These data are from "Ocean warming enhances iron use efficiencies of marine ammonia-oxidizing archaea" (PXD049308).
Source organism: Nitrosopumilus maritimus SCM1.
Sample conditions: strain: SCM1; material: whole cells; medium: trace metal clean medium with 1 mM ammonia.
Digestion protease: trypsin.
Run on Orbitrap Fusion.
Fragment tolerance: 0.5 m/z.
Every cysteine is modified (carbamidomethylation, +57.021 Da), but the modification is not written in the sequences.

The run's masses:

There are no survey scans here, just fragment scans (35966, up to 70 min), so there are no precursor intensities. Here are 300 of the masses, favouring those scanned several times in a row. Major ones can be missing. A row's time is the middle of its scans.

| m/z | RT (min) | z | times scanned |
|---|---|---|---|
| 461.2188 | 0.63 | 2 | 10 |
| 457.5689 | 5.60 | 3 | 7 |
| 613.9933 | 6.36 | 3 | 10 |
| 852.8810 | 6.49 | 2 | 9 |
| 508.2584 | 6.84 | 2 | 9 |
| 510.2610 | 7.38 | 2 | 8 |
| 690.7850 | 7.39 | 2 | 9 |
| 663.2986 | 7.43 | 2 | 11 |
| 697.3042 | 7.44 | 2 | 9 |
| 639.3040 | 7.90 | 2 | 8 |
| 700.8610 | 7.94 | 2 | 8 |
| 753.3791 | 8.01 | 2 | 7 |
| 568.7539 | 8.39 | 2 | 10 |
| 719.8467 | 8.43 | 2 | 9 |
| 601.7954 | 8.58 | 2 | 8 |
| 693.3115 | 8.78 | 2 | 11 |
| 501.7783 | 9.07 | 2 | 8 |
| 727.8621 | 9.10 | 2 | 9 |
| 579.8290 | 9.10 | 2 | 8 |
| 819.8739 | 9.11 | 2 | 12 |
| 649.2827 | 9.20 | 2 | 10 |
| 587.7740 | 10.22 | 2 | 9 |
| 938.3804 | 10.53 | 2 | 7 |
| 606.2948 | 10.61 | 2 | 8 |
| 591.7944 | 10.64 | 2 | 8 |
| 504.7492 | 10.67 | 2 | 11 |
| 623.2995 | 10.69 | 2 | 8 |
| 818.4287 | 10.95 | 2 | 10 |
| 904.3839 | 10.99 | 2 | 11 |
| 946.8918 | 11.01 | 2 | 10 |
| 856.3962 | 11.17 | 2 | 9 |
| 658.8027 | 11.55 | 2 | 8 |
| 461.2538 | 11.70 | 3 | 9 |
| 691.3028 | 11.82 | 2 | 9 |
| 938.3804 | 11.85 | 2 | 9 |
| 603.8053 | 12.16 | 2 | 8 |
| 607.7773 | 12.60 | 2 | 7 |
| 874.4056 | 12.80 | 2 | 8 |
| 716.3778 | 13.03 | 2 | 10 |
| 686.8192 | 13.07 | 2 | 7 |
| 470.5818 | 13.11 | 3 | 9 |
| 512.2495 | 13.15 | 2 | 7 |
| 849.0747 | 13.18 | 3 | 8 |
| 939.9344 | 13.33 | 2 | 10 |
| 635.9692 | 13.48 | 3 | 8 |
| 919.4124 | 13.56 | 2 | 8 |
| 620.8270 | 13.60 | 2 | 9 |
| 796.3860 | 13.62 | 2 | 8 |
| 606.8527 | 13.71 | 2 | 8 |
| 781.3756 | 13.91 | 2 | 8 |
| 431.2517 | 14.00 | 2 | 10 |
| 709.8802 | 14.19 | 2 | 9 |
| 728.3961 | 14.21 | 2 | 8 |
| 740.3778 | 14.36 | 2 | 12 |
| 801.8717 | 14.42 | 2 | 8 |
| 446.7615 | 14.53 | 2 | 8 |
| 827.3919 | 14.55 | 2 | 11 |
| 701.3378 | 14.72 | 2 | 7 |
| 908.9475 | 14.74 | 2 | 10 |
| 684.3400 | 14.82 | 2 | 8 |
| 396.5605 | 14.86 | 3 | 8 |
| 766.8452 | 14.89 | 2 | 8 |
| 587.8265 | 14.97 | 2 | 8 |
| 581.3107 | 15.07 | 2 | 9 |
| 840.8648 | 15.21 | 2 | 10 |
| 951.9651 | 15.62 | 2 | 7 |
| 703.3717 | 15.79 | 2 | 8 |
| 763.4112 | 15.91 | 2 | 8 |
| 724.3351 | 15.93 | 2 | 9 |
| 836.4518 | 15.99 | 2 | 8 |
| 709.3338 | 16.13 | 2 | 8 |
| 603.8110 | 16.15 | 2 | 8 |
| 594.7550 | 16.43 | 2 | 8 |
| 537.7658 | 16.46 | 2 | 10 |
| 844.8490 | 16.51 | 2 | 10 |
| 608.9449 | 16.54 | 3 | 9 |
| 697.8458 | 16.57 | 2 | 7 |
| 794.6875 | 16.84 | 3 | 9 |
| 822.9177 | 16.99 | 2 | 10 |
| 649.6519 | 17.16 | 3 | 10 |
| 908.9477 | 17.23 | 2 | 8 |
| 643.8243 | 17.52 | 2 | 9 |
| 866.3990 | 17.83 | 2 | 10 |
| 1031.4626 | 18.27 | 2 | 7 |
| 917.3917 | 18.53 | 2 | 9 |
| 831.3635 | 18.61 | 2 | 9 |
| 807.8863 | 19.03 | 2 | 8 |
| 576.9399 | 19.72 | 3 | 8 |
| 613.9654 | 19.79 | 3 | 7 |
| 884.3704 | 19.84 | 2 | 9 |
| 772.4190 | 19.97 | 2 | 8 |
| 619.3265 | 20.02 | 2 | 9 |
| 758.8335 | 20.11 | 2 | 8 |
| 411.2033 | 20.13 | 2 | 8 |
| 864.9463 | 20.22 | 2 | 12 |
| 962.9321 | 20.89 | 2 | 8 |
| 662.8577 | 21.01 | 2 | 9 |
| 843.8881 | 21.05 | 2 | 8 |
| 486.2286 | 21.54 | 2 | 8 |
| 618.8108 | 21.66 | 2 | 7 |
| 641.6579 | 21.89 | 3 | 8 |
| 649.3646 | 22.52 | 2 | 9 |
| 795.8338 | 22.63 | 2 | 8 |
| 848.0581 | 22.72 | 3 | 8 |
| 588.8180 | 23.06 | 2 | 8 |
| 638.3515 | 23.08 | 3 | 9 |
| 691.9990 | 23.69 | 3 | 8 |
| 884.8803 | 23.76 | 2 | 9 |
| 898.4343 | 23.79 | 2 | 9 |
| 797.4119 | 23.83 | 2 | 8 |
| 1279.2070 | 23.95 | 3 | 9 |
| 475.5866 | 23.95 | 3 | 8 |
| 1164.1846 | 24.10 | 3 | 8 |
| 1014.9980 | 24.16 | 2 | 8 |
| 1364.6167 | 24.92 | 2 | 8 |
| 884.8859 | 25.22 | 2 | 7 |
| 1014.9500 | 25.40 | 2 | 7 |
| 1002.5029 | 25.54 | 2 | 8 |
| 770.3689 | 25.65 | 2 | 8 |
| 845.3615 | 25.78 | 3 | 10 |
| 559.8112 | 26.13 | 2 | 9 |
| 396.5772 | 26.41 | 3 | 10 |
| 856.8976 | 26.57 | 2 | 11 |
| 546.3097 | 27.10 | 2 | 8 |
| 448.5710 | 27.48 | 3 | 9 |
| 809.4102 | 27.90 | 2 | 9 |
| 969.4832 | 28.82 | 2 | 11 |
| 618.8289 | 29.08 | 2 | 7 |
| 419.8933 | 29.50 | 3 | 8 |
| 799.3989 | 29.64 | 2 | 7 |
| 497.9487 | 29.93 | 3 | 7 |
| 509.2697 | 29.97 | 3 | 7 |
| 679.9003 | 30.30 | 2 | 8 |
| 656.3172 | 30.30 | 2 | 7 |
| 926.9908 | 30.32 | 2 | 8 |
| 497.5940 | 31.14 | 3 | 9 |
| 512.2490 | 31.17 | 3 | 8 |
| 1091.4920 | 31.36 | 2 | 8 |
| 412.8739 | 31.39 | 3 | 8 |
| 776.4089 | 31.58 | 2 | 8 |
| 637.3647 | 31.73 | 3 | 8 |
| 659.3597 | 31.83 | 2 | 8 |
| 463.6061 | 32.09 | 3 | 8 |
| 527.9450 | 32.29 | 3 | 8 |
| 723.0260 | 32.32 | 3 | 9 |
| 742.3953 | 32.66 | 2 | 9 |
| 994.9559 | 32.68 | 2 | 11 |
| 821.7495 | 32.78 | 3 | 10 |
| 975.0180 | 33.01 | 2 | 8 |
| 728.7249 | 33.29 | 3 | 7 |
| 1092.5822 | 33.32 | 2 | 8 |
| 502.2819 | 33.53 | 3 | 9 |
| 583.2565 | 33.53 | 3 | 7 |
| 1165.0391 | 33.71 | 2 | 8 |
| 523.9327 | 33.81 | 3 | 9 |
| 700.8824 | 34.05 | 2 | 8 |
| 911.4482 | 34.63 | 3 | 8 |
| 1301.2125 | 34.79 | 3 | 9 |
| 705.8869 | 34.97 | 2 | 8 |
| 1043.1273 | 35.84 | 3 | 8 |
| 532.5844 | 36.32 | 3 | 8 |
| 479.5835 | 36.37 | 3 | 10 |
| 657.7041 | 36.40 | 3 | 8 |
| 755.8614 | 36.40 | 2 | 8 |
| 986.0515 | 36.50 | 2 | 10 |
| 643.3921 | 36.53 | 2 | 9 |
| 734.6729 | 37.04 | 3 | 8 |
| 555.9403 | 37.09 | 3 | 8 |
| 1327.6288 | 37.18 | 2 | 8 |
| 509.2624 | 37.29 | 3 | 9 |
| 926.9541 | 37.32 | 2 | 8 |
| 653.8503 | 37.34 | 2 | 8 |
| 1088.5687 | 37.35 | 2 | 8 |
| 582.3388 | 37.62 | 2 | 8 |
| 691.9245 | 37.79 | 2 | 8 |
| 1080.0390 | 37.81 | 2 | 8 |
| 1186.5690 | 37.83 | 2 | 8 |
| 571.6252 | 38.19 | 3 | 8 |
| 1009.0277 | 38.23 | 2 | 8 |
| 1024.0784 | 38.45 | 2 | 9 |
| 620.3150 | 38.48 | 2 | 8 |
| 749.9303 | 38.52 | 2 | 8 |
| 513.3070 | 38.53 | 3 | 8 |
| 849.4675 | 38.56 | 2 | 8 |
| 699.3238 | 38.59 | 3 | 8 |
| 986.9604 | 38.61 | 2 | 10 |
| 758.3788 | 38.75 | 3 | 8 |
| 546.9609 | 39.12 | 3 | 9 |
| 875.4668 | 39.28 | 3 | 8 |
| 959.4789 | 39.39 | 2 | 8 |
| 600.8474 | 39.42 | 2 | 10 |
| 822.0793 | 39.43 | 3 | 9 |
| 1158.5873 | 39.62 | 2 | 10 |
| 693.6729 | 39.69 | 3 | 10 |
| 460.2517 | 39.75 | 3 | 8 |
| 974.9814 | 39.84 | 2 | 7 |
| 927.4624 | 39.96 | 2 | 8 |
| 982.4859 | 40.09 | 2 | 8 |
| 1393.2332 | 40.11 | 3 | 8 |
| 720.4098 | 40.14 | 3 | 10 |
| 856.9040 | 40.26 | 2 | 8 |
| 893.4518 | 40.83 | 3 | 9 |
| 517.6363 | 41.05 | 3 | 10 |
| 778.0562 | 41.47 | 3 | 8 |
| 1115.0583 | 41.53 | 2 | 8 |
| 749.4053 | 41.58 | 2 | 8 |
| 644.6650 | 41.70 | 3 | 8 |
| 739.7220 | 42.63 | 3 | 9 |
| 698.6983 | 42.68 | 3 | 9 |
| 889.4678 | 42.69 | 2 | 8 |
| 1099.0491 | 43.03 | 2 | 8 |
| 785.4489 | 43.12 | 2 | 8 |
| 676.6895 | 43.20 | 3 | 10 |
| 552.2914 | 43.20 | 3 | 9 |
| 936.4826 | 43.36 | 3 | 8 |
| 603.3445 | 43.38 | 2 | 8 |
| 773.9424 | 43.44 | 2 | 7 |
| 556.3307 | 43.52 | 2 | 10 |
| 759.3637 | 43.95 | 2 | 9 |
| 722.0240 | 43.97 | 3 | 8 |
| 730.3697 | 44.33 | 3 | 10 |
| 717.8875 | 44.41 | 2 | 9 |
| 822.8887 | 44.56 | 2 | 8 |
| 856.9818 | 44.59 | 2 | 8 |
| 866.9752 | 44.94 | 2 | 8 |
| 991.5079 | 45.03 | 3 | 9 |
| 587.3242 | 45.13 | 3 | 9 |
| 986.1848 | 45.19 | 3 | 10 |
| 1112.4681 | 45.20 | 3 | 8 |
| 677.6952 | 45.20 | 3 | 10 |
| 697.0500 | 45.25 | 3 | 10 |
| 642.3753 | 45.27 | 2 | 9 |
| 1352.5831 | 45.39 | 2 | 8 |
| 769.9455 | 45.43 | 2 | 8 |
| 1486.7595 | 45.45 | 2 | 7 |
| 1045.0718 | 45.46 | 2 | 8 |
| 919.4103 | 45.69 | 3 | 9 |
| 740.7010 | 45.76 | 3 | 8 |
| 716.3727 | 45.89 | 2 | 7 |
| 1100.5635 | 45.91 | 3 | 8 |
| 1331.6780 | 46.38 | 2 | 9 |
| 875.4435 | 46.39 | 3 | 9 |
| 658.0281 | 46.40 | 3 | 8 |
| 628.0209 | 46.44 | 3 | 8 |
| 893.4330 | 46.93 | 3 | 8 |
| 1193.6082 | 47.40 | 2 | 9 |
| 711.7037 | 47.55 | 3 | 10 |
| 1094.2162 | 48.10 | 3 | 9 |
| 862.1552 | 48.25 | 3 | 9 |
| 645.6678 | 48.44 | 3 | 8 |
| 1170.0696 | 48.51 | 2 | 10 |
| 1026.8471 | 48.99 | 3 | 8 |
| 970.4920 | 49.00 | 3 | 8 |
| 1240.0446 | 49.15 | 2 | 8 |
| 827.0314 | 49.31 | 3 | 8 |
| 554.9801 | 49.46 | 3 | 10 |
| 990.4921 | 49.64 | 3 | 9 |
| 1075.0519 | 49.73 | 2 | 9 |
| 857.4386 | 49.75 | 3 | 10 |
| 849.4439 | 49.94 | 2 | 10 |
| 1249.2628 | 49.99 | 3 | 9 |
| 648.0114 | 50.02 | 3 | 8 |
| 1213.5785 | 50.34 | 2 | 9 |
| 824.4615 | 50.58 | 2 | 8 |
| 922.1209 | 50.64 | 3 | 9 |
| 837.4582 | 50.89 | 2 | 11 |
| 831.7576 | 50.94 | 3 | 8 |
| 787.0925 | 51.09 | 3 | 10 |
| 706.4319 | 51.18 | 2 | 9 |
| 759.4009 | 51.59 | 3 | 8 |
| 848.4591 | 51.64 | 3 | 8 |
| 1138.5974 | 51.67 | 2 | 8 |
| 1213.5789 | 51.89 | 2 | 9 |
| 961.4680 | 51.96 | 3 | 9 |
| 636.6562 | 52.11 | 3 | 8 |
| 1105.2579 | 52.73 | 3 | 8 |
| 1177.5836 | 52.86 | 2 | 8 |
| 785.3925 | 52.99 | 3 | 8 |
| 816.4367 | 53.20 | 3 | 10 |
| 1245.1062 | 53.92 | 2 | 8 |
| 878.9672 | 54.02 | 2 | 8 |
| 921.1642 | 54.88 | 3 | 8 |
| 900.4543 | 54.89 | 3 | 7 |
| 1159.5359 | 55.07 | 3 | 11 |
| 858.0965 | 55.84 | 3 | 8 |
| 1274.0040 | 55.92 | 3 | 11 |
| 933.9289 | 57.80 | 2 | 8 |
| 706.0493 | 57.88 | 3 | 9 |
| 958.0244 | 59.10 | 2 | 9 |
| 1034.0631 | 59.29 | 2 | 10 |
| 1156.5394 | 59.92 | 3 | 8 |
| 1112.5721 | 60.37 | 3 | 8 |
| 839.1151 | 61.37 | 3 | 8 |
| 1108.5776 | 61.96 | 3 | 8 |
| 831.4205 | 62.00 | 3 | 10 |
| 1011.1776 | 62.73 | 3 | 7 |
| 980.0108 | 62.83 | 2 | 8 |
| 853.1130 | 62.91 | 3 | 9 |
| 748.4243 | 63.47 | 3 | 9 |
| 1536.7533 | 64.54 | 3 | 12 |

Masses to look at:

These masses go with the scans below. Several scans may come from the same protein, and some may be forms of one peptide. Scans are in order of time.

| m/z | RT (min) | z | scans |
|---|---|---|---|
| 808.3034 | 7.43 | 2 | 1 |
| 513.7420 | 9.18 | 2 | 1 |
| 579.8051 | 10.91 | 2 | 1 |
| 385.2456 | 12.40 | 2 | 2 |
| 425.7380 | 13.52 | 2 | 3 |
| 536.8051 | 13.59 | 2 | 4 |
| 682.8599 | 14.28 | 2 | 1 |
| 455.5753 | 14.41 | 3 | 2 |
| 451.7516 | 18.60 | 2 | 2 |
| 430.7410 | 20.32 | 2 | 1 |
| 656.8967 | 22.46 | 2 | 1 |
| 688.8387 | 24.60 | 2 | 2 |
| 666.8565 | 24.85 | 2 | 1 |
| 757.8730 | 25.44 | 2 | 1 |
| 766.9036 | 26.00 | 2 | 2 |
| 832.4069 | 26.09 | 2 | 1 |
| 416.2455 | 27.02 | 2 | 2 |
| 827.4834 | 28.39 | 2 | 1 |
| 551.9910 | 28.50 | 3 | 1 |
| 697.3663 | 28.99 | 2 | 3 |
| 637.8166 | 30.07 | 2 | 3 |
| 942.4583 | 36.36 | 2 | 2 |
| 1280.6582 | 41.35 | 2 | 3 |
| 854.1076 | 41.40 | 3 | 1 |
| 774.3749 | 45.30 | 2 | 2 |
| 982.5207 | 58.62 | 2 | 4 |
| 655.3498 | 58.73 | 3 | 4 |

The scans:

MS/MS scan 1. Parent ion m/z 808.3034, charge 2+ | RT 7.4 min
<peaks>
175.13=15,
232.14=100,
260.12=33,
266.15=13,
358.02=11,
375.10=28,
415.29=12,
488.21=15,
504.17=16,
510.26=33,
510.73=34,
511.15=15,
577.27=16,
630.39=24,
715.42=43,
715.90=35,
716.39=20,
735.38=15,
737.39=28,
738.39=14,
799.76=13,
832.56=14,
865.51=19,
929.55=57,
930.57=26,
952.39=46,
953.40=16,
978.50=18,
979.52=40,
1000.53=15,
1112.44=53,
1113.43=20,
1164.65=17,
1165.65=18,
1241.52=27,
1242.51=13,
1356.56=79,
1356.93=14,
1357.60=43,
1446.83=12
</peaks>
Rank 1: CVDECSQCCIER [high]
Assigned peaks: 175.13 -> y1, 577.27 -> y4, 737.39 -> y5, 865.51 -> y6, 952.39 -> y7, 1112.44 -> y8, 1241.52 -> y9, 1356.56 -> y10, 260.12 -> b2, 375.10 -> b3, 504.17 -> b4, 232.14 -> a2, 738.39 -> y5 13C, 953.40 -> y7 13C, 1113.43 -> y8 13C, 1242.51 -> y9 13C

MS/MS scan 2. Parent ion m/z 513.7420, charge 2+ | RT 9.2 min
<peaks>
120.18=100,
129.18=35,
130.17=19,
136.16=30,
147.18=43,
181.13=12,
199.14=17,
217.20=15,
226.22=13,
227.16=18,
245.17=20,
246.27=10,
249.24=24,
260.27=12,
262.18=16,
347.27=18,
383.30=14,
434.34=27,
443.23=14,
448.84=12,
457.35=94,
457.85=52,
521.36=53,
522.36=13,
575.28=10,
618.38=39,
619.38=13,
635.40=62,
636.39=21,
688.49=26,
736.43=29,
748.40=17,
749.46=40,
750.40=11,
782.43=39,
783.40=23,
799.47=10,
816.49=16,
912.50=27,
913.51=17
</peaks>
Rank 1: EDFNSSSIK [high]
Assigned peaks: 147.18 -> y1, 260.27 -> y2, 347.27 -> y3, 434.34 -> y4, 521.36 -> y5, 635.40 -> y6, 782.43 -> y7, 245.17 -> b2, 129.18 -> y1-H2O, 618.38 -> y6-NH3, 227.16 -> b2-H2O, 575.28 -> b5-H2O, 217.20 -> a2, 120.18 -> imm. F, 522.36 -> y5 13C, 619.38 -> y6-NH3 13C, 636.39 -> y6 13C, 783.40 -> y7 13C

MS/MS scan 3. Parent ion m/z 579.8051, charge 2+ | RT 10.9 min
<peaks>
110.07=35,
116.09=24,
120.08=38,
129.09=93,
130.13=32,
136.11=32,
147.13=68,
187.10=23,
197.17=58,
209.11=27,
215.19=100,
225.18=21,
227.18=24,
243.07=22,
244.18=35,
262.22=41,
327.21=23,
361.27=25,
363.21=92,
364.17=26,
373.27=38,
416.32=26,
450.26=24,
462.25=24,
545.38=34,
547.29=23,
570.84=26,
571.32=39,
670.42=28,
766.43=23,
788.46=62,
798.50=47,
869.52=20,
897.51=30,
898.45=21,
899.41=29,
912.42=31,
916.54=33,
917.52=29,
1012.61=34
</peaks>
Rank 1: EIQNEEGLVK [high]
Assigned peaks: 147.13 -> y1, 416.32 -> y4, 545.38 -> y5, 788.46 -> y7, 916.54 -> y8, 243.07 -> b2, 1012.61 -> b9, 129.09 -> y1-H2O, 899.41 -> y8-NH3, 225.18 -> b2-H2O, 215.19 -> a2, 570.84 -> p-H2O++

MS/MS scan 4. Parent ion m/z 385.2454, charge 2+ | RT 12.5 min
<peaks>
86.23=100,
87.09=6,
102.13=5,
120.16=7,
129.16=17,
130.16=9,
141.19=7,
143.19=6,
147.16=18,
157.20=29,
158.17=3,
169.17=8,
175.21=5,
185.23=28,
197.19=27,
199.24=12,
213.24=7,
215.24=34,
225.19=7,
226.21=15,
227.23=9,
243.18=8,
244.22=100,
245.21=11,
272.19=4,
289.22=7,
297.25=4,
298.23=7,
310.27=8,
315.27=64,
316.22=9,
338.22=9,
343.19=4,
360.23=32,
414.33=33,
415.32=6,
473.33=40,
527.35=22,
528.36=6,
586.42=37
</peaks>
Rank 1: ELIVAPK [high]
Assigned peaks: 147.16 -> y1, 244.22 -> y2, 315.27 -> y3, 414.33 -> y4, 527.35 -> y5, 243.18 -> b2, 129.16 -> y1-H2O, 226.21 -> y2-H2O, 297.25 -> y3-H2O, 298.23 -> y3-NH3, 225.19 -> b2-H2O, 338.22 -> b3-H2O, 102.13 -> a1, 215.24 -> a2, 86.23 -> imm. L/I, 415.32 -> y4 13C, 528.36 -> y5 13C

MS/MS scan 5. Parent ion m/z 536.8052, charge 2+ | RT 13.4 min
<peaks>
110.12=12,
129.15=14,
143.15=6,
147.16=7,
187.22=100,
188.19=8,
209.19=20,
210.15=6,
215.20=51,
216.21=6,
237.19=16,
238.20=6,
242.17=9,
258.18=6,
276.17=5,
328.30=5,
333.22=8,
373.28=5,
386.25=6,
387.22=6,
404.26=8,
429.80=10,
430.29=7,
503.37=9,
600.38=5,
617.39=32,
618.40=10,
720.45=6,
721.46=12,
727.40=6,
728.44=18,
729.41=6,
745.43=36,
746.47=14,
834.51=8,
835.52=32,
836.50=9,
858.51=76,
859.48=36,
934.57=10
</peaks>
Rank 1: TLLQNVQEK [high]
Assigned peaks: 147.16 -> y1, 276.17 -> y2, 404.26 -> y3, 503.37 -> y4, 617.39 -> y5, 745.43 -> y6, 373.28 -> y6++, 858.51 -> y7, 429.80 -> y7++, 215.20 -> b2, 328.30 -> b3, 129.15 -> y1-H2O, 258.18 -> y2-H2O, 386.25 -> y3-H2O, 387.22 -> y3-NH3, 600.38 -> y5-NH3, 727.40 -> y6-H2O, 728.44 -> y6-NH3, 187.22 -> a2, 618.40 -> y5 13C, 729.41 -> y6-NH3 13C, 746.47 -> y6 13C, 859.48 -> y7 13C

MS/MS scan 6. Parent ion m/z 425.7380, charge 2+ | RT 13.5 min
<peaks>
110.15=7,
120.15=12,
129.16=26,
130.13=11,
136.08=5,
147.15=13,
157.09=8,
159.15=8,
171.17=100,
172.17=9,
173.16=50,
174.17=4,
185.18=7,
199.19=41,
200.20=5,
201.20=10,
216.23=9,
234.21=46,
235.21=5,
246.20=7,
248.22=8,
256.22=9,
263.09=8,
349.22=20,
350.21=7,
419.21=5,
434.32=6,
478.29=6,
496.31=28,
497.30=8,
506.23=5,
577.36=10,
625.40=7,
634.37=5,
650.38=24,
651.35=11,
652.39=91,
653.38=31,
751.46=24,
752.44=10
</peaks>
Rank 1: VVGVFDSK [high]
Assigned peaks: 147.15 -> y1, 234.21 -> y2, 349.22 -> y3, 496.31 -> y4, 652.39 -> y6, 751.46 -> y7, 199.19 -> b2, 256.22 -> b3, 129.16 -> y1-H2O, 216.23 -> y2-H2O, 478.29 -> y4-H2O, 577.36 -> y5-H2O, 634.37 -> y6-H2O, 171.17 -> a2, 120.15 -> imm. F, 350.21 -> y3 13C, 497.30 -> y4 13C, 653.38 -> y6 13C, 752.44 -> y7 13C

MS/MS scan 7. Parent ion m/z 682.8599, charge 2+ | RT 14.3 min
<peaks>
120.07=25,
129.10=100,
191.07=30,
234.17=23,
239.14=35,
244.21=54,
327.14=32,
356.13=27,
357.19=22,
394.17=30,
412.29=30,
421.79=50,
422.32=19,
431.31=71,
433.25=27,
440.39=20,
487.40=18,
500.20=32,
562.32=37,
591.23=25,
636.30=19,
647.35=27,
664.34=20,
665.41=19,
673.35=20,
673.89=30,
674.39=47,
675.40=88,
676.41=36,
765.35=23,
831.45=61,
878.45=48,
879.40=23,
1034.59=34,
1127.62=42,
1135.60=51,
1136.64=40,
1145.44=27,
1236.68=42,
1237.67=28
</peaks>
Rank 1: KTTGVIEEICSK [high]
Assigned peaks: 234.17 -> y2, 394.17 -> y3, 636.30 -> y5, 765.35 -> y6, 878.45 -> y7, 1034.59 -> y9, 1135.60 -> y10, 1236.68 -> y11, 487.40 -> b5, 129.10 -> y1-H2O, 673.89 -> p-H2O++, 879.40 -> y7 13C, 1136.64 -> y10 13C, 1237.67 -> y11 13C

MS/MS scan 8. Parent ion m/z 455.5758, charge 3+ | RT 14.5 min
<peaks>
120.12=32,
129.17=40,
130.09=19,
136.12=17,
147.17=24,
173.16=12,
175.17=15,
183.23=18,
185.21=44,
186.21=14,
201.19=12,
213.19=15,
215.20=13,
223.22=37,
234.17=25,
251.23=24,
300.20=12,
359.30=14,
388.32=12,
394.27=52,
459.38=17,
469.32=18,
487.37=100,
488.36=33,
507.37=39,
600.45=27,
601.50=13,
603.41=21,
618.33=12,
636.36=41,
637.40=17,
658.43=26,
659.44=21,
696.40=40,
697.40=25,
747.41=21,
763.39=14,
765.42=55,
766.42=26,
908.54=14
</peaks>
The same neutral mass as scan 7, in a different charge state and at about the same time. Recurring here: scan 7's b5, y2, y3, y5 and y6.
Rank 1: KTTGVIEEICSK [high]
Assigned peaks: 147.17 -> y1, 234.17 -> y2, 394.27 -> y3, 507.37 -> y4, 636.36 -> y5, 765.42 -> y6, 388.32 -> b4, 487.37 -> b5, 600.45 -> b6, 129.17 -> y1-H2O, 618.33 -> y5-H2O, 747.41 -> y6-H2O, 213.19 -> b2-NH3, 469.32 -> b5-H2O, 459.38 -> a5, 488.36 -> b5 13C, 601.50 -> b6 13C, 637.40 -> y5 13C, 766.42 -> y6 13C

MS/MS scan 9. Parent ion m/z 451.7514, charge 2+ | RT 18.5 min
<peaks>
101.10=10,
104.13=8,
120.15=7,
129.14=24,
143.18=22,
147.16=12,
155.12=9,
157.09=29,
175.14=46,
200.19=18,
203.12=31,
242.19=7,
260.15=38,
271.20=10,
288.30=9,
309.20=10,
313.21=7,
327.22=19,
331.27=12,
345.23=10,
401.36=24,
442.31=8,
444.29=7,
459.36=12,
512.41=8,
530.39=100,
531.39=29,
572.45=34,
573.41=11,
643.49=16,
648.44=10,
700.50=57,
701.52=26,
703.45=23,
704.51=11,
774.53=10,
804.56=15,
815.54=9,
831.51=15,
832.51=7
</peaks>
Rank 1: SDGIEIIR [high]
Assigned peaks: 288.30 -> y2, 401.36 -> y3, 530.39 -> y4, 643.49 -> y5, 700.50 -> y6, 815.54 -> y7, 203.12 -> b2, 260.15 -> b3, 157.09 -> y1-H2O, 271.20 -> y2-NH3, 512.41 -> y4-H2O, 313.21 -> y5-H2O++, 242.19 -> b3-H2O, 345.23 -> a4, 175.14 -> y1 or a2, 531.39 -> y4 13C, 701.52 -> y6 13C

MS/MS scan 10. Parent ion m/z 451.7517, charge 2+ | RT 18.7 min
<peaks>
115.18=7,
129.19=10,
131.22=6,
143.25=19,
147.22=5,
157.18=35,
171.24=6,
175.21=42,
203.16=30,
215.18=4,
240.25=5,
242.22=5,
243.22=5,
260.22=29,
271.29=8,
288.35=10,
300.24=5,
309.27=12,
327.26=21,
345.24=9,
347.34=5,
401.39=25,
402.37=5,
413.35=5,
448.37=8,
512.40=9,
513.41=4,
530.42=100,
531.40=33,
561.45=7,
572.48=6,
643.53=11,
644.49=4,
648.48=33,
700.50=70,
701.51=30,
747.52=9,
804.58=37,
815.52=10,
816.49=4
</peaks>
The same precursor as scan 9 and at about the same time. Shared peaks include that scan's b2, b3, y2, y3, y4, y5, y6 and y7.
Rank 1: SDGIEIIR [high]
Assigned peaks: 175.21 -> y1, 288.35 -> y2, 401.39 -> y3, 530.42 -> y4, 643.53 -> y5, 700.50 -> y6, 815.52 -> y7, 203.16 -> b2, 260.22 -> b3, 157.18 -> y1-H2O, 271.29 -> y2-NH3, 512.40 -> y4-H2O, 242.22 -> b3-H2O, 345.24 -> a4, 402.37 -> y3 13C, 531.40 -> y4 13C, 644.49 -> y5 13C, 701.51 -> y6 13C, 816.49 -> y7 13C

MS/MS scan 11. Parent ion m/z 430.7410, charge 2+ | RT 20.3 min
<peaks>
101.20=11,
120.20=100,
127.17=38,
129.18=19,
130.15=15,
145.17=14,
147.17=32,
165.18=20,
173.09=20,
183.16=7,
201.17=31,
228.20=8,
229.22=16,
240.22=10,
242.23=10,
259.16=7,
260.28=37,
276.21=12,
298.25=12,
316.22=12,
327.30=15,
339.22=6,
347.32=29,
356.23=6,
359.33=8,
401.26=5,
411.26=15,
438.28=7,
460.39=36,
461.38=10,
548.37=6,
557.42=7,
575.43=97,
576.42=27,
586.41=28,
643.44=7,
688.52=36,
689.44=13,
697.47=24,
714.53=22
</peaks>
Rank 1: GDIDLSLK [high]
Assigned peaks: 147.17 -> y1, 260.28 -> y2, 347.32 -> y3, 460.39 -> y4, 575.43 -> y5, 688.52 -> y6, 173.09 -> b2, 401.26 -> b4, 714.53 -> b7, 129.18 -> y1-H2O, 242.23 -> y2-H2O, 557.42 -> y5-H2O, 145.17 -> a2, 461.38 -> y4 13C, 576.42 -> y5 13C, 689.44 -> y6 13C

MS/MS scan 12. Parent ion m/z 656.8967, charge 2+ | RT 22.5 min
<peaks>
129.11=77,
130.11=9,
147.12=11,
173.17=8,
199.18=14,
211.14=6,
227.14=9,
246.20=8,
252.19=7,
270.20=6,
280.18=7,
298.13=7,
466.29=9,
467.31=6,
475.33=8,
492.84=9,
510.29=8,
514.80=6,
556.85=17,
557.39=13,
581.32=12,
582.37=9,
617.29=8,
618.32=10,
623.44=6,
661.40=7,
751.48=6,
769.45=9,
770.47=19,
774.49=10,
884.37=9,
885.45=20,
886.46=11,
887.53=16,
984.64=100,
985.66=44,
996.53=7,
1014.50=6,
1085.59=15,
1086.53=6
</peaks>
Rank 1: SLKPIIADIQSK [high]
Assigned peaks: 147.12 -> y1, 475.33 -> y4, 661.40 -> y6, 774.49 -> y7, 887.53 -> y8, 984.64 -> y9, 492.84 -> y9++, 556.85 -> y10++, 129.11 -> y1-H2O, 173.17 -> a2, 985.66 -> y9 13C

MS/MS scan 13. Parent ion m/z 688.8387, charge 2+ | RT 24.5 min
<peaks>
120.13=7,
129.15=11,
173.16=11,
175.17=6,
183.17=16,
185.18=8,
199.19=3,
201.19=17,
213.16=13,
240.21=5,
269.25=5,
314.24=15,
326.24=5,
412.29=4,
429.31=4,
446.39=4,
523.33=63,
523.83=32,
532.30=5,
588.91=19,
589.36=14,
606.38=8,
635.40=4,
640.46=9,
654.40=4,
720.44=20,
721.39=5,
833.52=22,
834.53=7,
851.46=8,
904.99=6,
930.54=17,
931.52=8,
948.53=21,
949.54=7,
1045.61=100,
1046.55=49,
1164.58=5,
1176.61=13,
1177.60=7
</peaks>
Rank 1: VTMPDINCTGIR [high]
Assigned peaks: 175.17 -> y1, 446.39 -> y4, 606.38 -> y5, 720.44 -> y6, 833.52 -> y7, 948.53 -> y8, 1045.61 -> y9, 523.33 -> y9++, 1176.61 -> y10, 588.91 -> y10++, 201.19 -> b2, 930.54 -> y8-H2O, 183.17 -> b2-H2O, 314.24 -> b3-H2O, 412.29 -> b4-NH3, 173.16 -> a2, 721.39 -> y6 13C, 834.53 -> y7 13C, 949.54 -> y8 13C, 1046.55 -> y9 13C, 1177.60 -> y10 13C

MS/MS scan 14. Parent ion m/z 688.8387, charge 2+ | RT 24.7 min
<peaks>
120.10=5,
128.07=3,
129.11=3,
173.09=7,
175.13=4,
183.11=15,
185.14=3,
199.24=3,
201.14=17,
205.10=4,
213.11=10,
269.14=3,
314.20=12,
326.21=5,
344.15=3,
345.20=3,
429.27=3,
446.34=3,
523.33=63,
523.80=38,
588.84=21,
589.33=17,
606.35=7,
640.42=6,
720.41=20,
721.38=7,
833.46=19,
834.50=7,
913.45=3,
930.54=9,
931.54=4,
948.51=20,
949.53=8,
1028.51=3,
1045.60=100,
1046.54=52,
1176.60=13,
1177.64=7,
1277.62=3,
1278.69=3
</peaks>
The same precursor as scan 13 and at about the same time. The peaks in common include scan 13's y5, y6, y7, y8, y9, y9++, y10 and y10++.
Rank 1: VTMPDINCTGIR [high]
Assigned peaks: 175.13 -> y1, 345.20 -> y3, 446.34 -> y4, 606.35 -> y5, 720.41 -> y6, 833.46 -> y7, 948.51 -> y8, 1045.60 -> y9, 523.33 -> y9++, 1176.60 -> y10, 588.84 -> y10++, 1277.62 -> y11, 201.14 -> b2, 930.54 -> y8-H2O, 1028.51 -> y9-NH3, 183.11 -> b2-H2O, 314.20 -> b3-H2O, 913.45 -> b8-H2O, 173.09 -> a2, 721.38 -> y6 13C, 834.50 -> y7 13C, 949.53 -> y8 13C, 1046.54 -> y9 13C, 1177.64 -> y10 13C, 1278.69 -> y11 13C

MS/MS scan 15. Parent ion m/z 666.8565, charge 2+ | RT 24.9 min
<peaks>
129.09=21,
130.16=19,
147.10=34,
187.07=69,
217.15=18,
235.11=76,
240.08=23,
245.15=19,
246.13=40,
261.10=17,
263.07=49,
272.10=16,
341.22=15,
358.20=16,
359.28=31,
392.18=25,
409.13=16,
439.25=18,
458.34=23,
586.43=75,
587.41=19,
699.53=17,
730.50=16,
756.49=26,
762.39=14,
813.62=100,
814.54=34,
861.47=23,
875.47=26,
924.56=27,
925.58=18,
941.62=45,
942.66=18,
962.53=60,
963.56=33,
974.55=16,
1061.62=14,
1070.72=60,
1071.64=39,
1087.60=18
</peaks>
Rank 1: MMEQGGIGAVIVK [high]
Assigned peaks: 147.10 -> y1, 246.13 -> y2, 359.28 -> y3, 458.34 -> y4, 586.43 -> y6, 699.53 -> y7, 756.49 -> y8, 813.62 -> y9, 941.62 -> y10, 1070.72 -> y11, 263.07 -> b2, 392.18 -> b3, 875.47 -> b9, 974.55 -> b10, 1087.60 -> b11, 129.09 -> y1-H2O, 341.22 -> y3-H2O, 924.56 -> y10-NH3, 245.15 -> b2-H2O, 235.11 -> a2, 587.41 -> y6 13C, 814.54 -> y9 13C, 925.58 -> y10-NH3 13C, 942.66 -> y10 13C, 1071.64 -> y11 13C

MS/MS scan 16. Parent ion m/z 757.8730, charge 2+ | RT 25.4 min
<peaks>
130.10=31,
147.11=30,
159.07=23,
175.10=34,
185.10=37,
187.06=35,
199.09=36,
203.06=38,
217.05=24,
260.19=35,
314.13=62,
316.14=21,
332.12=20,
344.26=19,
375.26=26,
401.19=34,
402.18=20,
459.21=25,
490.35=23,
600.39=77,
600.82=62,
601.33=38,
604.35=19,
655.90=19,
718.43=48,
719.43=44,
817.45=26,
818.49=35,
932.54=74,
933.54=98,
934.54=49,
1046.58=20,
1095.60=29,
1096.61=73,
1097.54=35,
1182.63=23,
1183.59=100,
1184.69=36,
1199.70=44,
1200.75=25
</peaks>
Rank 1: DAEPGMTHIITAMK [fairly high]
Assigned peaks: 147.11 -> y1, 1199.70 -> y11, 600.39 -> y11++, 187.06 -> b2, 316.14 -> b3, 260.19 -> y2-H2O, 332.12 -> y3-NH3, 1182.63 -> y11-NH3, 655.90 -> y12-H2O++, 159.07 -> a2, 1200.75 -> y11 13C

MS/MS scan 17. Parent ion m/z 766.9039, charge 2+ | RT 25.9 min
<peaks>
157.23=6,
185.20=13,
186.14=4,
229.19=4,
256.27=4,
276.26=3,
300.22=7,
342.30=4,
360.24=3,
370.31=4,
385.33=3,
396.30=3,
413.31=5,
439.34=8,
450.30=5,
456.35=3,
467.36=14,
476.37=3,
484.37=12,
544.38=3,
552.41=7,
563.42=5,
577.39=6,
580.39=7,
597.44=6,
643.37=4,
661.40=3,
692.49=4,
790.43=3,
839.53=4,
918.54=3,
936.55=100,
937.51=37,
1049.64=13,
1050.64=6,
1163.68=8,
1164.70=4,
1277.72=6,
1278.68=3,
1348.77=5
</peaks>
Rank 1: IAANNLPFDTTVEK [high]
Assigned peaks: 276.26 -> y2, 476.37 -> y4, 577.39 -> y5, 692.49 -> y6, 839.53 -> y7, 936.55 -> y8, 1049.64 -> y9, 1163.68 -> y10, 1277.72 -> y11, 1348.77 -> y12, 185.20 -> b2, 256.27 -> b3, 370.31 -> b4, 484.37 -> b5, 597.44 -> b6, 918.54 -> y8-H2O, 467.36 -> b5-NH3, 580.39 -> b6-NH3, 157.23 -> a2, 342.30 -> a4, 456.35 -> a5, 937.51 -> y8 13C, 1050.64 -> y9 13C, 1164.70 -> y10 13C, 1278.68 -> y11 13C

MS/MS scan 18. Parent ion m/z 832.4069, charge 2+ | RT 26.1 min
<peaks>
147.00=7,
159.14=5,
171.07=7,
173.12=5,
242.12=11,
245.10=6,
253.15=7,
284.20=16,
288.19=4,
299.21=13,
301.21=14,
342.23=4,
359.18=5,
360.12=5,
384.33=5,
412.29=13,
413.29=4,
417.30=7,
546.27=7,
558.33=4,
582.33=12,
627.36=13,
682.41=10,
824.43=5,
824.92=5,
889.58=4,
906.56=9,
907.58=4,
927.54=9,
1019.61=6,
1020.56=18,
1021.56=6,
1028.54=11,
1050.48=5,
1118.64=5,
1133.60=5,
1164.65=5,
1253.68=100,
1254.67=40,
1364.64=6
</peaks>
Rank 1: TADENLNSETESLLK [fairly high]
Assigned peaks: 147.00 -> y1, 906.56 -> y8, 1020.56 -> y9, 1133.60 -> y10, 173.12 -> b2, 288.19 -> b3, 417.30 -> b4, 242.12 -> y2-H2O, 889.58 -> y8-NH3, 558.33 -> y10-H2O++, 627.36 -> b6-NH3, 907.58 -> y8 13C, 1021.56 -> y9 13C

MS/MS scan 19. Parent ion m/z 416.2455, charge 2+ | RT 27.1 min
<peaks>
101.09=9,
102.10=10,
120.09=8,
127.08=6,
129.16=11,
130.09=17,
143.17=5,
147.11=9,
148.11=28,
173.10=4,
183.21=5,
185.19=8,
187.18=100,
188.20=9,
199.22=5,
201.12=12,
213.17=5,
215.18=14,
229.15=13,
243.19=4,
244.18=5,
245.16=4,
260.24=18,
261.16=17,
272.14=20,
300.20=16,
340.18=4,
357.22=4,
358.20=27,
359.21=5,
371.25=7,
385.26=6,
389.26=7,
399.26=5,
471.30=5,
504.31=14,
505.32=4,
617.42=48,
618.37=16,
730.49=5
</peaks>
Rank 1: TLLDELK [high]
Assigned peaks: 147.11 -> y1, 260.24 -> y2, 389.26 -> y3, 504.31 -> y4, 617.42 -> y5, 730.49 -> y6, 215.18 -> b2, 129.16 -> y1-H2O, 130.09 -> y1-NH3, 243.19 -> y2-NH3, 371.25 -> y3-H2O, 187.18 -> a2, 300.20 -> a3 or y5-H2O++, 505.32 -> y4 13C, 618.37 -> y5 13C

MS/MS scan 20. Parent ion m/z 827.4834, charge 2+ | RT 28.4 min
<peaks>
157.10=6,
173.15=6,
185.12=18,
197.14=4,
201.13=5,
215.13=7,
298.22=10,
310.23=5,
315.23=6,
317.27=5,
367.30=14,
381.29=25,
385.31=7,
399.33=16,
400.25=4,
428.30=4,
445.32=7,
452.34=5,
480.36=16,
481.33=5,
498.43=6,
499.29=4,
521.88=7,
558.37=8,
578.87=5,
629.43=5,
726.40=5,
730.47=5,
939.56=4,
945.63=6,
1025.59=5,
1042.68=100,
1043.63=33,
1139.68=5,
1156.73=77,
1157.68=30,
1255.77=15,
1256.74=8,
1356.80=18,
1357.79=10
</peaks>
Rank 1: ALITVNPNTTALQVAK [high]
Assigned peaks: 317.27 -> y3, 445.32 -> y4, 558.37 -> y5, 629.43 -> y6, 730.47 -> y7, 945.63 -> y9, 1042.68 -> y10, 521.88 -> y10++, 1156.73 -> y11, 578.87 -> y11++, 1255.77 -> y12, 1356.80 -> y13, 185.12 -> b2, 298.22 -> b3, 399.33 -> b4, 498.43 -> b5, 201.13 -> y2-NH3, 428.30 -> y4-NH3, 1139.68 -> y11-NH3, 381.29 -> b4-H2O, 480.36 -> b5-H2O, 157.10 -> a2, 400.25 -> b4 13C, 1043.63 -> y10 13C, 1157.68 -> y11 13C, 1256.74 -> y12 13C, 1357.79 -> y13 13C

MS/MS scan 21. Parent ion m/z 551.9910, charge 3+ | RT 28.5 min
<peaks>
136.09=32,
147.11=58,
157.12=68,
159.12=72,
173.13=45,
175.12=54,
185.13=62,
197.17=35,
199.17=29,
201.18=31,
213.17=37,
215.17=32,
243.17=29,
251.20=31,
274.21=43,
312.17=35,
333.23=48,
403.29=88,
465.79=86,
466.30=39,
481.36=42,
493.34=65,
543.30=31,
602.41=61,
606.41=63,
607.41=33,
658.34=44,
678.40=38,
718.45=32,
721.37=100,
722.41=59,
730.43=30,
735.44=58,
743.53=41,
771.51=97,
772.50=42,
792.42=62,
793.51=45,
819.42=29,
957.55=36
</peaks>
Rank 1: ALITVNPNTTALQVAK [fairly high]
Assigned peaks: 147.11 -> y1, 730.43 -> y7, 735.44 -> y14++, 792.42 -> y15++, 185.13 -> b2, 157.12 -> a2

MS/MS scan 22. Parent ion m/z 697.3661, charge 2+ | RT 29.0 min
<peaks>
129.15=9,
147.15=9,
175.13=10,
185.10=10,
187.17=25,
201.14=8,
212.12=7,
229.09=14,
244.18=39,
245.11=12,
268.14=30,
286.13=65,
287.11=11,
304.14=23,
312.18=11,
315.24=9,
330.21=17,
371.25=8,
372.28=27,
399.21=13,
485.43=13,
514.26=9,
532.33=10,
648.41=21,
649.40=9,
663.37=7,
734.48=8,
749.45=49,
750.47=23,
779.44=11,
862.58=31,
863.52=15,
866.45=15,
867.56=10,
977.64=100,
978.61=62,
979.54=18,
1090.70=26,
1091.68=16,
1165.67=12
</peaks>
Rank 1: DSTIDITYLGAPK [high]
Assigned peaks: 147.15 -> y1, 244.18 -> y2, 315.24 -> y3, 372.28 -> y4, 485.43 -> y5, 648.41 -> y6, 749.45 -> y7, 862.58 -> y8, 977.64 -> y9, 1090.70 -> y10, 304.14 -> b3, 532.33 -> b5, 129.15 -> y1-H2O, 185.10 -> b2-H2O, 286.13 -> b3-H2O, 399.21 -> b4-H2O, 514.26 -> b5-H2O, 175.13 -> a2, 649.40 -> y6 13C, 750.47 -> y7 13C, 863.52 -> y8 13C, 978.61 -> y9 13C, 1091.68 -> y10 13C

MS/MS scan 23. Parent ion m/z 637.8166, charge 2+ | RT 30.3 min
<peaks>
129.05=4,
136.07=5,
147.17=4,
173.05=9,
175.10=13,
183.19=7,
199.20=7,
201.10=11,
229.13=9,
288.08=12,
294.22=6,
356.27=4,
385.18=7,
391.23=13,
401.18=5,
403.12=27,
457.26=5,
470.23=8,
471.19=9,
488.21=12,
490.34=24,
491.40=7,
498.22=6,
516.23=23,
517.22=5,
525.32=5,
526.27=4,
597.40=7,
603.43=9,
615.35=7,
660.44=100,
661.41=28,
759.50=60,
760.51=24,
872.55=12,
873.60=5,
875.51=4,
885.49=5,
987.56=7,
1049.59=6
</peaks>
Rank 1: DGDDLVGIVTDR [high]
Assigned peaks: 175.10 -> y1, 391.23 -> y3, 490.34 -> y4, 603.43 -> y5, 660.44 -> y6, 759.50 -> y7, 872.55 -> y8, 987.56 -> y9, 173.05 -> b2, 288.08 -> b3, 403.12 -> b4, 516.23 -> b5, 615.35 -> b6, 385.18 -> b4-H2O, 498.22 -> b5-H2O, 597.40 -> b6-H2O, 488.21 -> a5, 491.40 -> y4 13C, 517.22 -> b5 13C, 661.41 -> y6 13C, 760.51 -> y7 13C, 873.60 -> y8 13C

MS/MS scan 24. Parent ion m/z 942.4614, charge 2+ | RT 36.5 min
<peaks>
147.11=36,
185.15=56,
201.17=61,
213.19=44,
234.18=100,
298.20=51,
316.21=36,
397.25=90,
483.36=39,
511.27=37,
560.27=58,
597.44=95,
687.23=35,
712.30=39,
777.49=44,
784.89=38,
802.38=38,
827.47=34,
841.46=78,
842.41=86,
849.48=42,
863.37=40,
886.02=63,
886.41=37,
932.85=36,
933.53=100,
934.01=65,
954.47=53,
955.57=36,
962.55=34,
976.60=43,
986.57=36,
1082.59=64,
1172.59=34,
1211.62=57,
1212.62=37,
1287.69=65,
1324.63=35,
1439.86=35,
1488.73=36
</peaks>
Rank 1: LSDEDIEKLEDSIYSK [high]
Assigned peaks: 147.11 -> y1, 234.18 -> y2, 397.25 -> y3, 597.44 -> y5, 712.30 -> y6, 841.46 -> y7, 954.47 -> y8, 1082.59 -> y9, 1211.62 -> y10, 1324.63 -> y11, 1439.86 -> y12, 784.89 -> y13++, 842.41 -> y14++, 886.02 -> y15++, 201.17 -> b2, 316.21 -> b3, 560.27 -> b5, 802.38 -> b7, 1172.59 -> b10, 1287.69 -> b11, 298.20 -> b3-H2O, 933.53 -> p-H2O++, 955.57 -> y8 13C, 1212.62 -> y10 13C

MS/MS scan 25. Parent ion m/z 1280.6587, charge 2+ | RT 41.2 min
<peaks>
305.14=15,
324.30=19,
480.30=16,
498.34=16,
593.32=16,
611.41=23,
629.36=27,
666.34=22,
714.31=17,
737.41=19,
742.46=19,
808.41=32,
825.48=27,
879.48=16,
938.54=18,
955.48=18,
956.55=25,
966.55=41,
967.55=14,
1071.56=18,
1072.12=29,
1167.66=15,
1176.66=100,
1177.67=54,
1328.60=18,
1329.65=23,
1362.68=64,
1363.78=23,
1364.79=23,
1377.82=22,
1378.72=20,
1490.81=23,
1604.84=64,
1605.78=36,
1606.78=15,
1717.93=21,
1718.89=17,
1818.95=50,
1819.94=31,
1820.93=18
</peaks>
Rank 1: IMSSPLITINQGEPISAAAETMASK [high]
Assigned peaks: 305.14 -> y3, 666.34 -> y6, 737.41 -> y7, 808.41 -> y8, 879.48 -> y9, 966.55 -> y10, 1176.66 -> y12, 1362.68 -> y14, 1490.81 -> y15, 1604.84 -> y16, 1717.93 -> y17, 1818.95 -> y18, 1071.56 -> y21++, 629.36 -> b6, 742.46 -> b7, 956.55 -> b9, 498.34 -> b5-H2O, 611.41 -> b6-H2O, 825.48 -> b8-H2O, 938.54 -> b9-H2O, 967.55 -> y10 13C, 1177.67 -> y12 13C, 1363.78 -> y14 13C, 1605.78 -> y16 13C, 1718.89 -> y17 13C, 1819.94 -> y18 13C

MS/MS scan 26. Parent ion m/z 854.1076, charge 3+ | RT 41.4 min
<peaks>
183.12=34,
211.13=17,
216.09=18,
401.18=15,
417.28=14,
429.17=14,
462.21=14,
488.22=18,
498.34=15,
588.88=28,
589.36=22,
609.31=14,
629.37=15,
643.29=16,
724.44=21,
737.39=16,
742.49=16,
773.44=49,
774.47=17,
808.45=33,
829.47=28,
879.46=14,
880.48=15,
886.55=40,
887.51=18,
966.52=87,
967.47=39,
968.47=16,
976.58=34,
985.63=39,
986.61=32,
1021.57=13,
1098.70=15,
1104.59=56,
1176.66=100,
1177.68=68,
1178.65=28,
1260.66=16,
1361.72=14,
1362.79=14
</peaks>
The same neutral mass as scan 25, in a different charge state and at about the same time. Shared peaks include that scan's b6, b7, y7, y8, y9, y10 and y12.
Rank 1: IMSSPLITINQGEPISAAAETMASK [fairly high]
Assigned peaks: 737.39 -> y7, 808.45 -> y8, 879.46 -> y9, 966.52 -> y10, 1176.66 -> y12, 588.88 -> y12++, 629.37 -> b6, 742.49 -> b7, 216.09 -> y2-H2O, 401.18 -> b4-H2O, 498.34 -> b5-H2O, 724.44 -> b7-H2O, 488.22 -> a5, 967.47 -> y10 13C, 1177.68 -> y12 13C

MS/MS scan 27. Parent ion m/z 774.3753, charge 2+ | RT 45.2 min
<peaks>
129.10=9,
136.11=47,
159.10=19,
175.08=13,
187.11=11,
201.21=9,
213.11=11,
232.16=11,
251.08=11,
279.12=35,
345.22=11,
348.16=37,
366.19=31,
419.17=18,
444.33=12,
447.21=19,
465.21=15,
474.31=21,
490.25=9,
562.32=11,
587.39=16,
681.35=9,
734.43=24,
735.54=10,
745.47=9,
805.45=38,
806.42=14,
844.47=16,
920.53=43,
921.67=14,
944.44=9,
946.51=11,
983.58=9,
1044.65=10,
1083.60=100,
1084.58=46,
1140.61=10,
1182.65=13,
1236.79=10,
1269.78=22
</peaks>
Rank 1: YDSVYDAFIEIGR [high]
Assigned peaks: 175.08 -> y1, 232.16 -> y2, 345.22 -> y3, 474.31 -> y4, 587.39 -> y5, 734.43 -> y6, 805.45 -> y7, 920.53 -> y8, 1083.60 -> y9, 1182.65 -> y10, 1269.78 -> y11, 279.12 -> b2, 366.19 -> b3, 465.21 -> b4, 348.16 -> b3-H2O, 447.21 -> b4-H2O, 251.08 -> a2, 735.54 -> y6 13C, 806.42 -> y7 13C, 921.67 -> y8 13C, 1084.58 -> y9 13C

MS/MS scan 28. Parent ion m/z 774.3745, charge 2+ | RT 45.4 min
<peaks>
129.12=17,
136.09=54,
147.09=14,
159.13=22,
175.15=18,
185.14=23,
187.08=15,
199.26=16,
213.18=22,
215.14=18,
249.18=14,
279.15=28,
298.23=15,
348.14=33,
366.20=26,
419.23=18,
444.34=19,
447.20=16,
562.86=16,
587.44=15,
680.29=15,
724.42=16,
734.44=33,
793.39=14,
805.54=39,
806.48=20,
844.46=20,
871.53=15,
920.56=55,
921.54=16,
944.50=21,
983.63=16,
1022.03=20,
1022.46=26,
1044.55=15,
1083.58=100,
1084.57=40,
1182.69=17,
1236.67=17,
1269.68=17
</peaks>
Same precursor as scan 27 and at about the same time. Recurring here: scan 27's y1, y5, y6, y7, y8, y9, y10 and y11.
Rank 1: YDSVYDAFIEIGR [high]
Assigned peaks: 175.15 -> y1, 587.44 -> y5, 734.44 -> y6, 805.54 -> y7, 920.56 -> y8, 1083.58 -> y9, 1182.69 -> y10, 1269.68 -> y11, 279.15 -> b2, 366.20 -> b3, 215.14 -> y2-NH3, 348.14 -> b3-H2O, 447.20 -> b4-H2O, 806.48 -> y7 13C, 921.54 -> y8 13C, 1084.57 -> y9 13C

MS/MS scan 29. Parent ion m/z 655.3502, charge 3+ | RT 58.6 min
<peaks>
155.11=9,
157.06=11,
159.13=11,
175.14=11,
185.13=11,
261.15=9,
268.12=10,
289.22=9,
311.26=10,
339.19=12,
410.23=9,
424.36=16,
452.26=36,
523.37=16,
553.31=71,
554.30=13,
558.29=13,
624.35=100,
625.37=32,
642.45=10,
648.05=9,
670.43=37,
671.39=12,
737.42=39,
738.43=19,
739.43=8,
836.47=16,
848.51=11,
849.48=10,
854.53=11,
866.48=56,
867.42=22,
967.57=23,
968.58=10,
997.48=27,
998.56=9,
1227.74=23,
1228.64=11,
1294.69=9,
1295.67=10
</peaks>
Rank 1: GPLALAFPSLMELATYNR [high]
Assigned peaks: 175.14 -> y1, 289.22 -> y2, 452.26 -> y3, 553.31 -> y4, 624.35 -> y5, 737.42 -> y6, 866.48 -> y7, 997.48 -> y8, 1294.69 -> y11, 648.05 -> y11++, 155.11 -> b2, 268.12 -> b3, 339.19 -> b4, 523.37 -> b6, 670.43 -> b7, 854.53 -> b9, 967.57 -> b10, 1227.74 -> b12, 157.06 -> y1-H2O, 836.47 -> b9-H2O, 311.26 -> a4, 424.36 -> a5, 642.45 -> a7, 554.30 -> y4 13C, 625.37 -> y5 13C, 671.39 -> b7 13C, 738.43 -> y6 13C, 867.42 -> y7 13C, 968.58 -> b10 13C, 998.56 -> y8 13C, 1228.64 -> b12 13C

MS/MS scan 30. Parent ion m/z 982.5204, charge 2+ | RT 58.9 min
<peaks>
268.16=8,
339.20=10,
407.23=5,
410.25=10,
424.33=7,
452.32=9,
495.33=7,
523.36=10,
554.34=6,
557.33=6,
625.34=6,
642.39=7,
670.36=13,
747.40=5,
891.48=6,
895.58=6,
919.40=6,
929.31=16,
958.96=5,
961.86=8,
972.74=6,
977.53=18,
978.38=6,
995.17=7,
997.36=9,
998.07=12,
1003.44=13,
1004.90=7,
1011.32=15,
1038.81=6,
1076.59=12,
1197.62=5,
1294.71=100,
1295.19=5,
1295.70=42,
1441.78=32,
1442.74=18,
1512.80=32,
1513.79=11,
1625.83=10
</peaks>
Same neutral mass as scan 29, at another charge and at about the same time. Shared peaks include that scan's b3, b4, b6, b7, y8 and y11.
Rank 1: GPLALAFPSLMELATYNR [fairly high]
Assigned peaks: 997.36 -> y8, 1197.62 -> y10, 1294.71 -> y11, 1441.78 -> y12, 1512.80 -> y13, 1625.83 -> y14, 268.16 -> b3, 339.20 -> b4, 523.36 -> b6, 670.36 -> b7, 424.33 -> a5, 495.33 -> a6, 642.39 -> a7, 452.32 -> b5 or y3, 1442.74 -> y12 13C, 1513.79 -> y13 13C

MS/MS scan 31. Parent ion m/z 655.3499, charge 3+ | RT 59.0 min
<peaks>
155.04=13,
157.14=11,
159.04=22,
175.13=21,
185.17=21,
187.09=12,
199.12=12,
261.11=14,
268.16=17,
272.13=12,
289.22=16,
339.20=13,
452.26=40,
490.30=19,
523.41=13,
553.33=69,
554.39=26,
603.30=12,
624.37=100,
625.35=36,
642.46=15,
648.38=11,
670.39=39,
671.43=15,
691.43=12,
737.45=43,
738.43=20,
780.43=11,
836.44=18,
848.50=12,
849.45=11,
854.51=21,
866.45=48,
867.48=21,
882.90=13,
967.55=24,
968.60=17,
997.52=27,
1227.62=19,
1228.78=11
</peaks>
Same precursor as scan 29 and at about the same time. The peaks in common include that scan's b12, y1, y2, y4, y5, y6, y7 and y8.
Rank 1: GPLALAFPSLMELATYNR [high]
Assigned peaks: 175.13 -> y1, 289.22 -> y2, 553.33 -> y4, 624.37 -> y5, 737.45 -> y6, 866.45 -> y7, 997.52 -> y8, 155.04 -> b2, 268.16 -> b3, 339.20 -> b4, 523.41 -> b6, 670.39 -> b7, 854.51 -> b9, 967.55 -> b10, 1227.62 -> b12, 157.14 -> y1-H2O, 272.13 -> y2-NH3, 848.50 -> y7-H2O, 642.46 -> a7, 452.26 -> y3 or b5, 554.39 -> y4 13C, 625.35 -> y5 13C, 671.43 -> b7 13C, 738.43 -> y6 13C, 867.48 -> y7 13C, 968.60 -> b10 13C, 1228.78 -> b12 13C

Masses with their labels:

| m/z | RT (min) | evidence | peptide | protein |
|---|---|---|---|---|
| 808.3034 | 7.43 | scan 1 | CVDECSQCCIER | YkgJ family cysteine cluster protein (A9A208) |
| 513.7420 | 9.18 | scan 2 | EDFNSSSIK | Signal-transduction protein with CBS domains (A9A251) |
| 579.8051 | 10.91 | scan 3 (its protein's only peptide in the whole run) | EIQNEEGLVK | 7,8-didemethyl-8-hydroxy-5-deazariboflavin synthase (A9A360) (rests on one peptide) |
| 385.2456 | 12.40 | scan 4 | ELIVAPK | Homoserine dehydrogenase (A9A4A3) |
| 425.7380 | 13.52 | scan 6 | VVGVFDSK | Homoserine dehydrogenase (A9A4A3) |
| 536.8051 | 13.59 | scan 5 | TLLQNVQEK | Translation initiation factor 2 subunit alpha (A9A116) |
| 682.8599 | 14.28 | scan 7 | KTTGVIEEICSK | Translation initiation factor 2 subunit alpha (A9A116) |
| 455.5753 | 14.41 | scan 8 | KTTGVIEEICSK | Translation initiation factor 2 subunit alpha (A9A116) |
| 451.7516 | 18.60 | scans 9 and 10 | SDGIEIIR | Translation initiation factor 2 subunit alpha (A9A116) |
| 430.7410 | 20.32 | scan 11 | GDIDLSLK | Translation initiation factor 2 subunit alpha (A9A116) |
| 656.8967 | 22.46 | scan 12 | SLKPIIADIQSK | Translation initiation factor 2 subunit alpha (A9A116) |
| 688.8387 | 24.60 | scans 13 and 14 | VTMPDINCTGIR | Homoserine dehydrogenase (A9A4A3) |
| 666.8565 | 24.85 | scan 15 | MMEQGGIGAVIVK | Signal-transduction protein with CBS domains (A9A251) |
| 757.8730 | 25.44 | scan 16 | DAEPGMTHIITAMK | Homoserine dehydrogenase (A9A4A3) |
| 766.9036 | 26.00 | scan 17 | IAANNLPFDTTVEK | Signal-transduction protein with CBS domains (A9A251) |
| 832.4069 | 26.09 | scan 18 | TADENLNSETESLLK | YkgJ family cysteine cluster protein (A9A208) |
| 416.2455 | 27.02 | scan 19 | TLLDELK | Translation initiation factor 2 subunit alpha (A9A116) |
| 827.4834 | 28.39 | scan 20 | ALITVNPNTTALQVAK | Signal-transduction protein with CBS domains (A9A251) |
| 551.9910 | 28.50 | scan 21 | ALITVNPNTTALQVAK | Signal-transduction protein with CBS domains (A9A251) |
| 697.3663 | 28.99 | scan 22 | DSTIDITYLGAPK | Translation initiation factor 2 subunit alpha (A9A116) |
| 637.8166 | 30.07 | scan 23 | DGDDLVGIVTDR | Signal-transduction protein with CBS domains (A9A251) |
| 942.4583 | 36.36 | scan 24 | LSDEDIEKLEDSIYSK | Translation initiation factor 2 subunit alpha (A9A116) |
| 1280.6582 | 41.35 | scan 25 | IMSSPLITINQGEPISAAAETMASK | Signal-transduction protein with CBS domains (A9A251) |
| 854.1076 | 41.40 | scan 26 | IMSSPLITINQGEPISAAAETMASK | Signal-transduction protein with CBS domains (A9A251) |
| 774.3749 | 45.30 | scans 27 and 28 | YDSVYDAFIEIGR | Translation initiation factor 2 subunit alpha (A9A116) |
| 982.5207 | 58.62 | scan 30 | GPLALAFPSLMELATYNR | Homoserine dehydrogenase (A9A4A3) |
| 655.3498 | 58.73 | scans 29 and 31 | GPLALAFPSLMELATYNR | Homoserine dehydrogenase (A9A4A3) |

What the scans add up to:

- Scans 1 and 18: 2 peptides of YkgJ family cysteine cluster protein (Nmar_0525, A9A208). These scans cover residues 5-16 and 137-151 of its 187 residues.
- Scans 2, 15, 17, 20, 21, 23, 25 and 26: 6 peptides of Signal-transduction protein with CBS domains (Nmar_0568, A9A251). These scans cover residues 5-13, 21-61 and 67-105 of its 133 residues.
- Scans 4, 6, 13, 14, 16, 29, 30 and 31: 5 peptides of Homoserine dehydrogenase (Nmar_0696, A9A4A3). These scans cover residues 36-43, 101-114, 125-142, 236-247 and 273-279 of its 336 residues.
- Scans 5, 7, 8, 9, 10, 11, 12, 19, 22, 24, 27 and 28: 9 peptides of Translation initiation factor 2 subunit alpha (Nmar_0077, A9A116). These scans cover residues 76-83, 105-113, 116-144, 158-169, 188-195, 197-203, 205-217 and 233-244 of its 265 residues.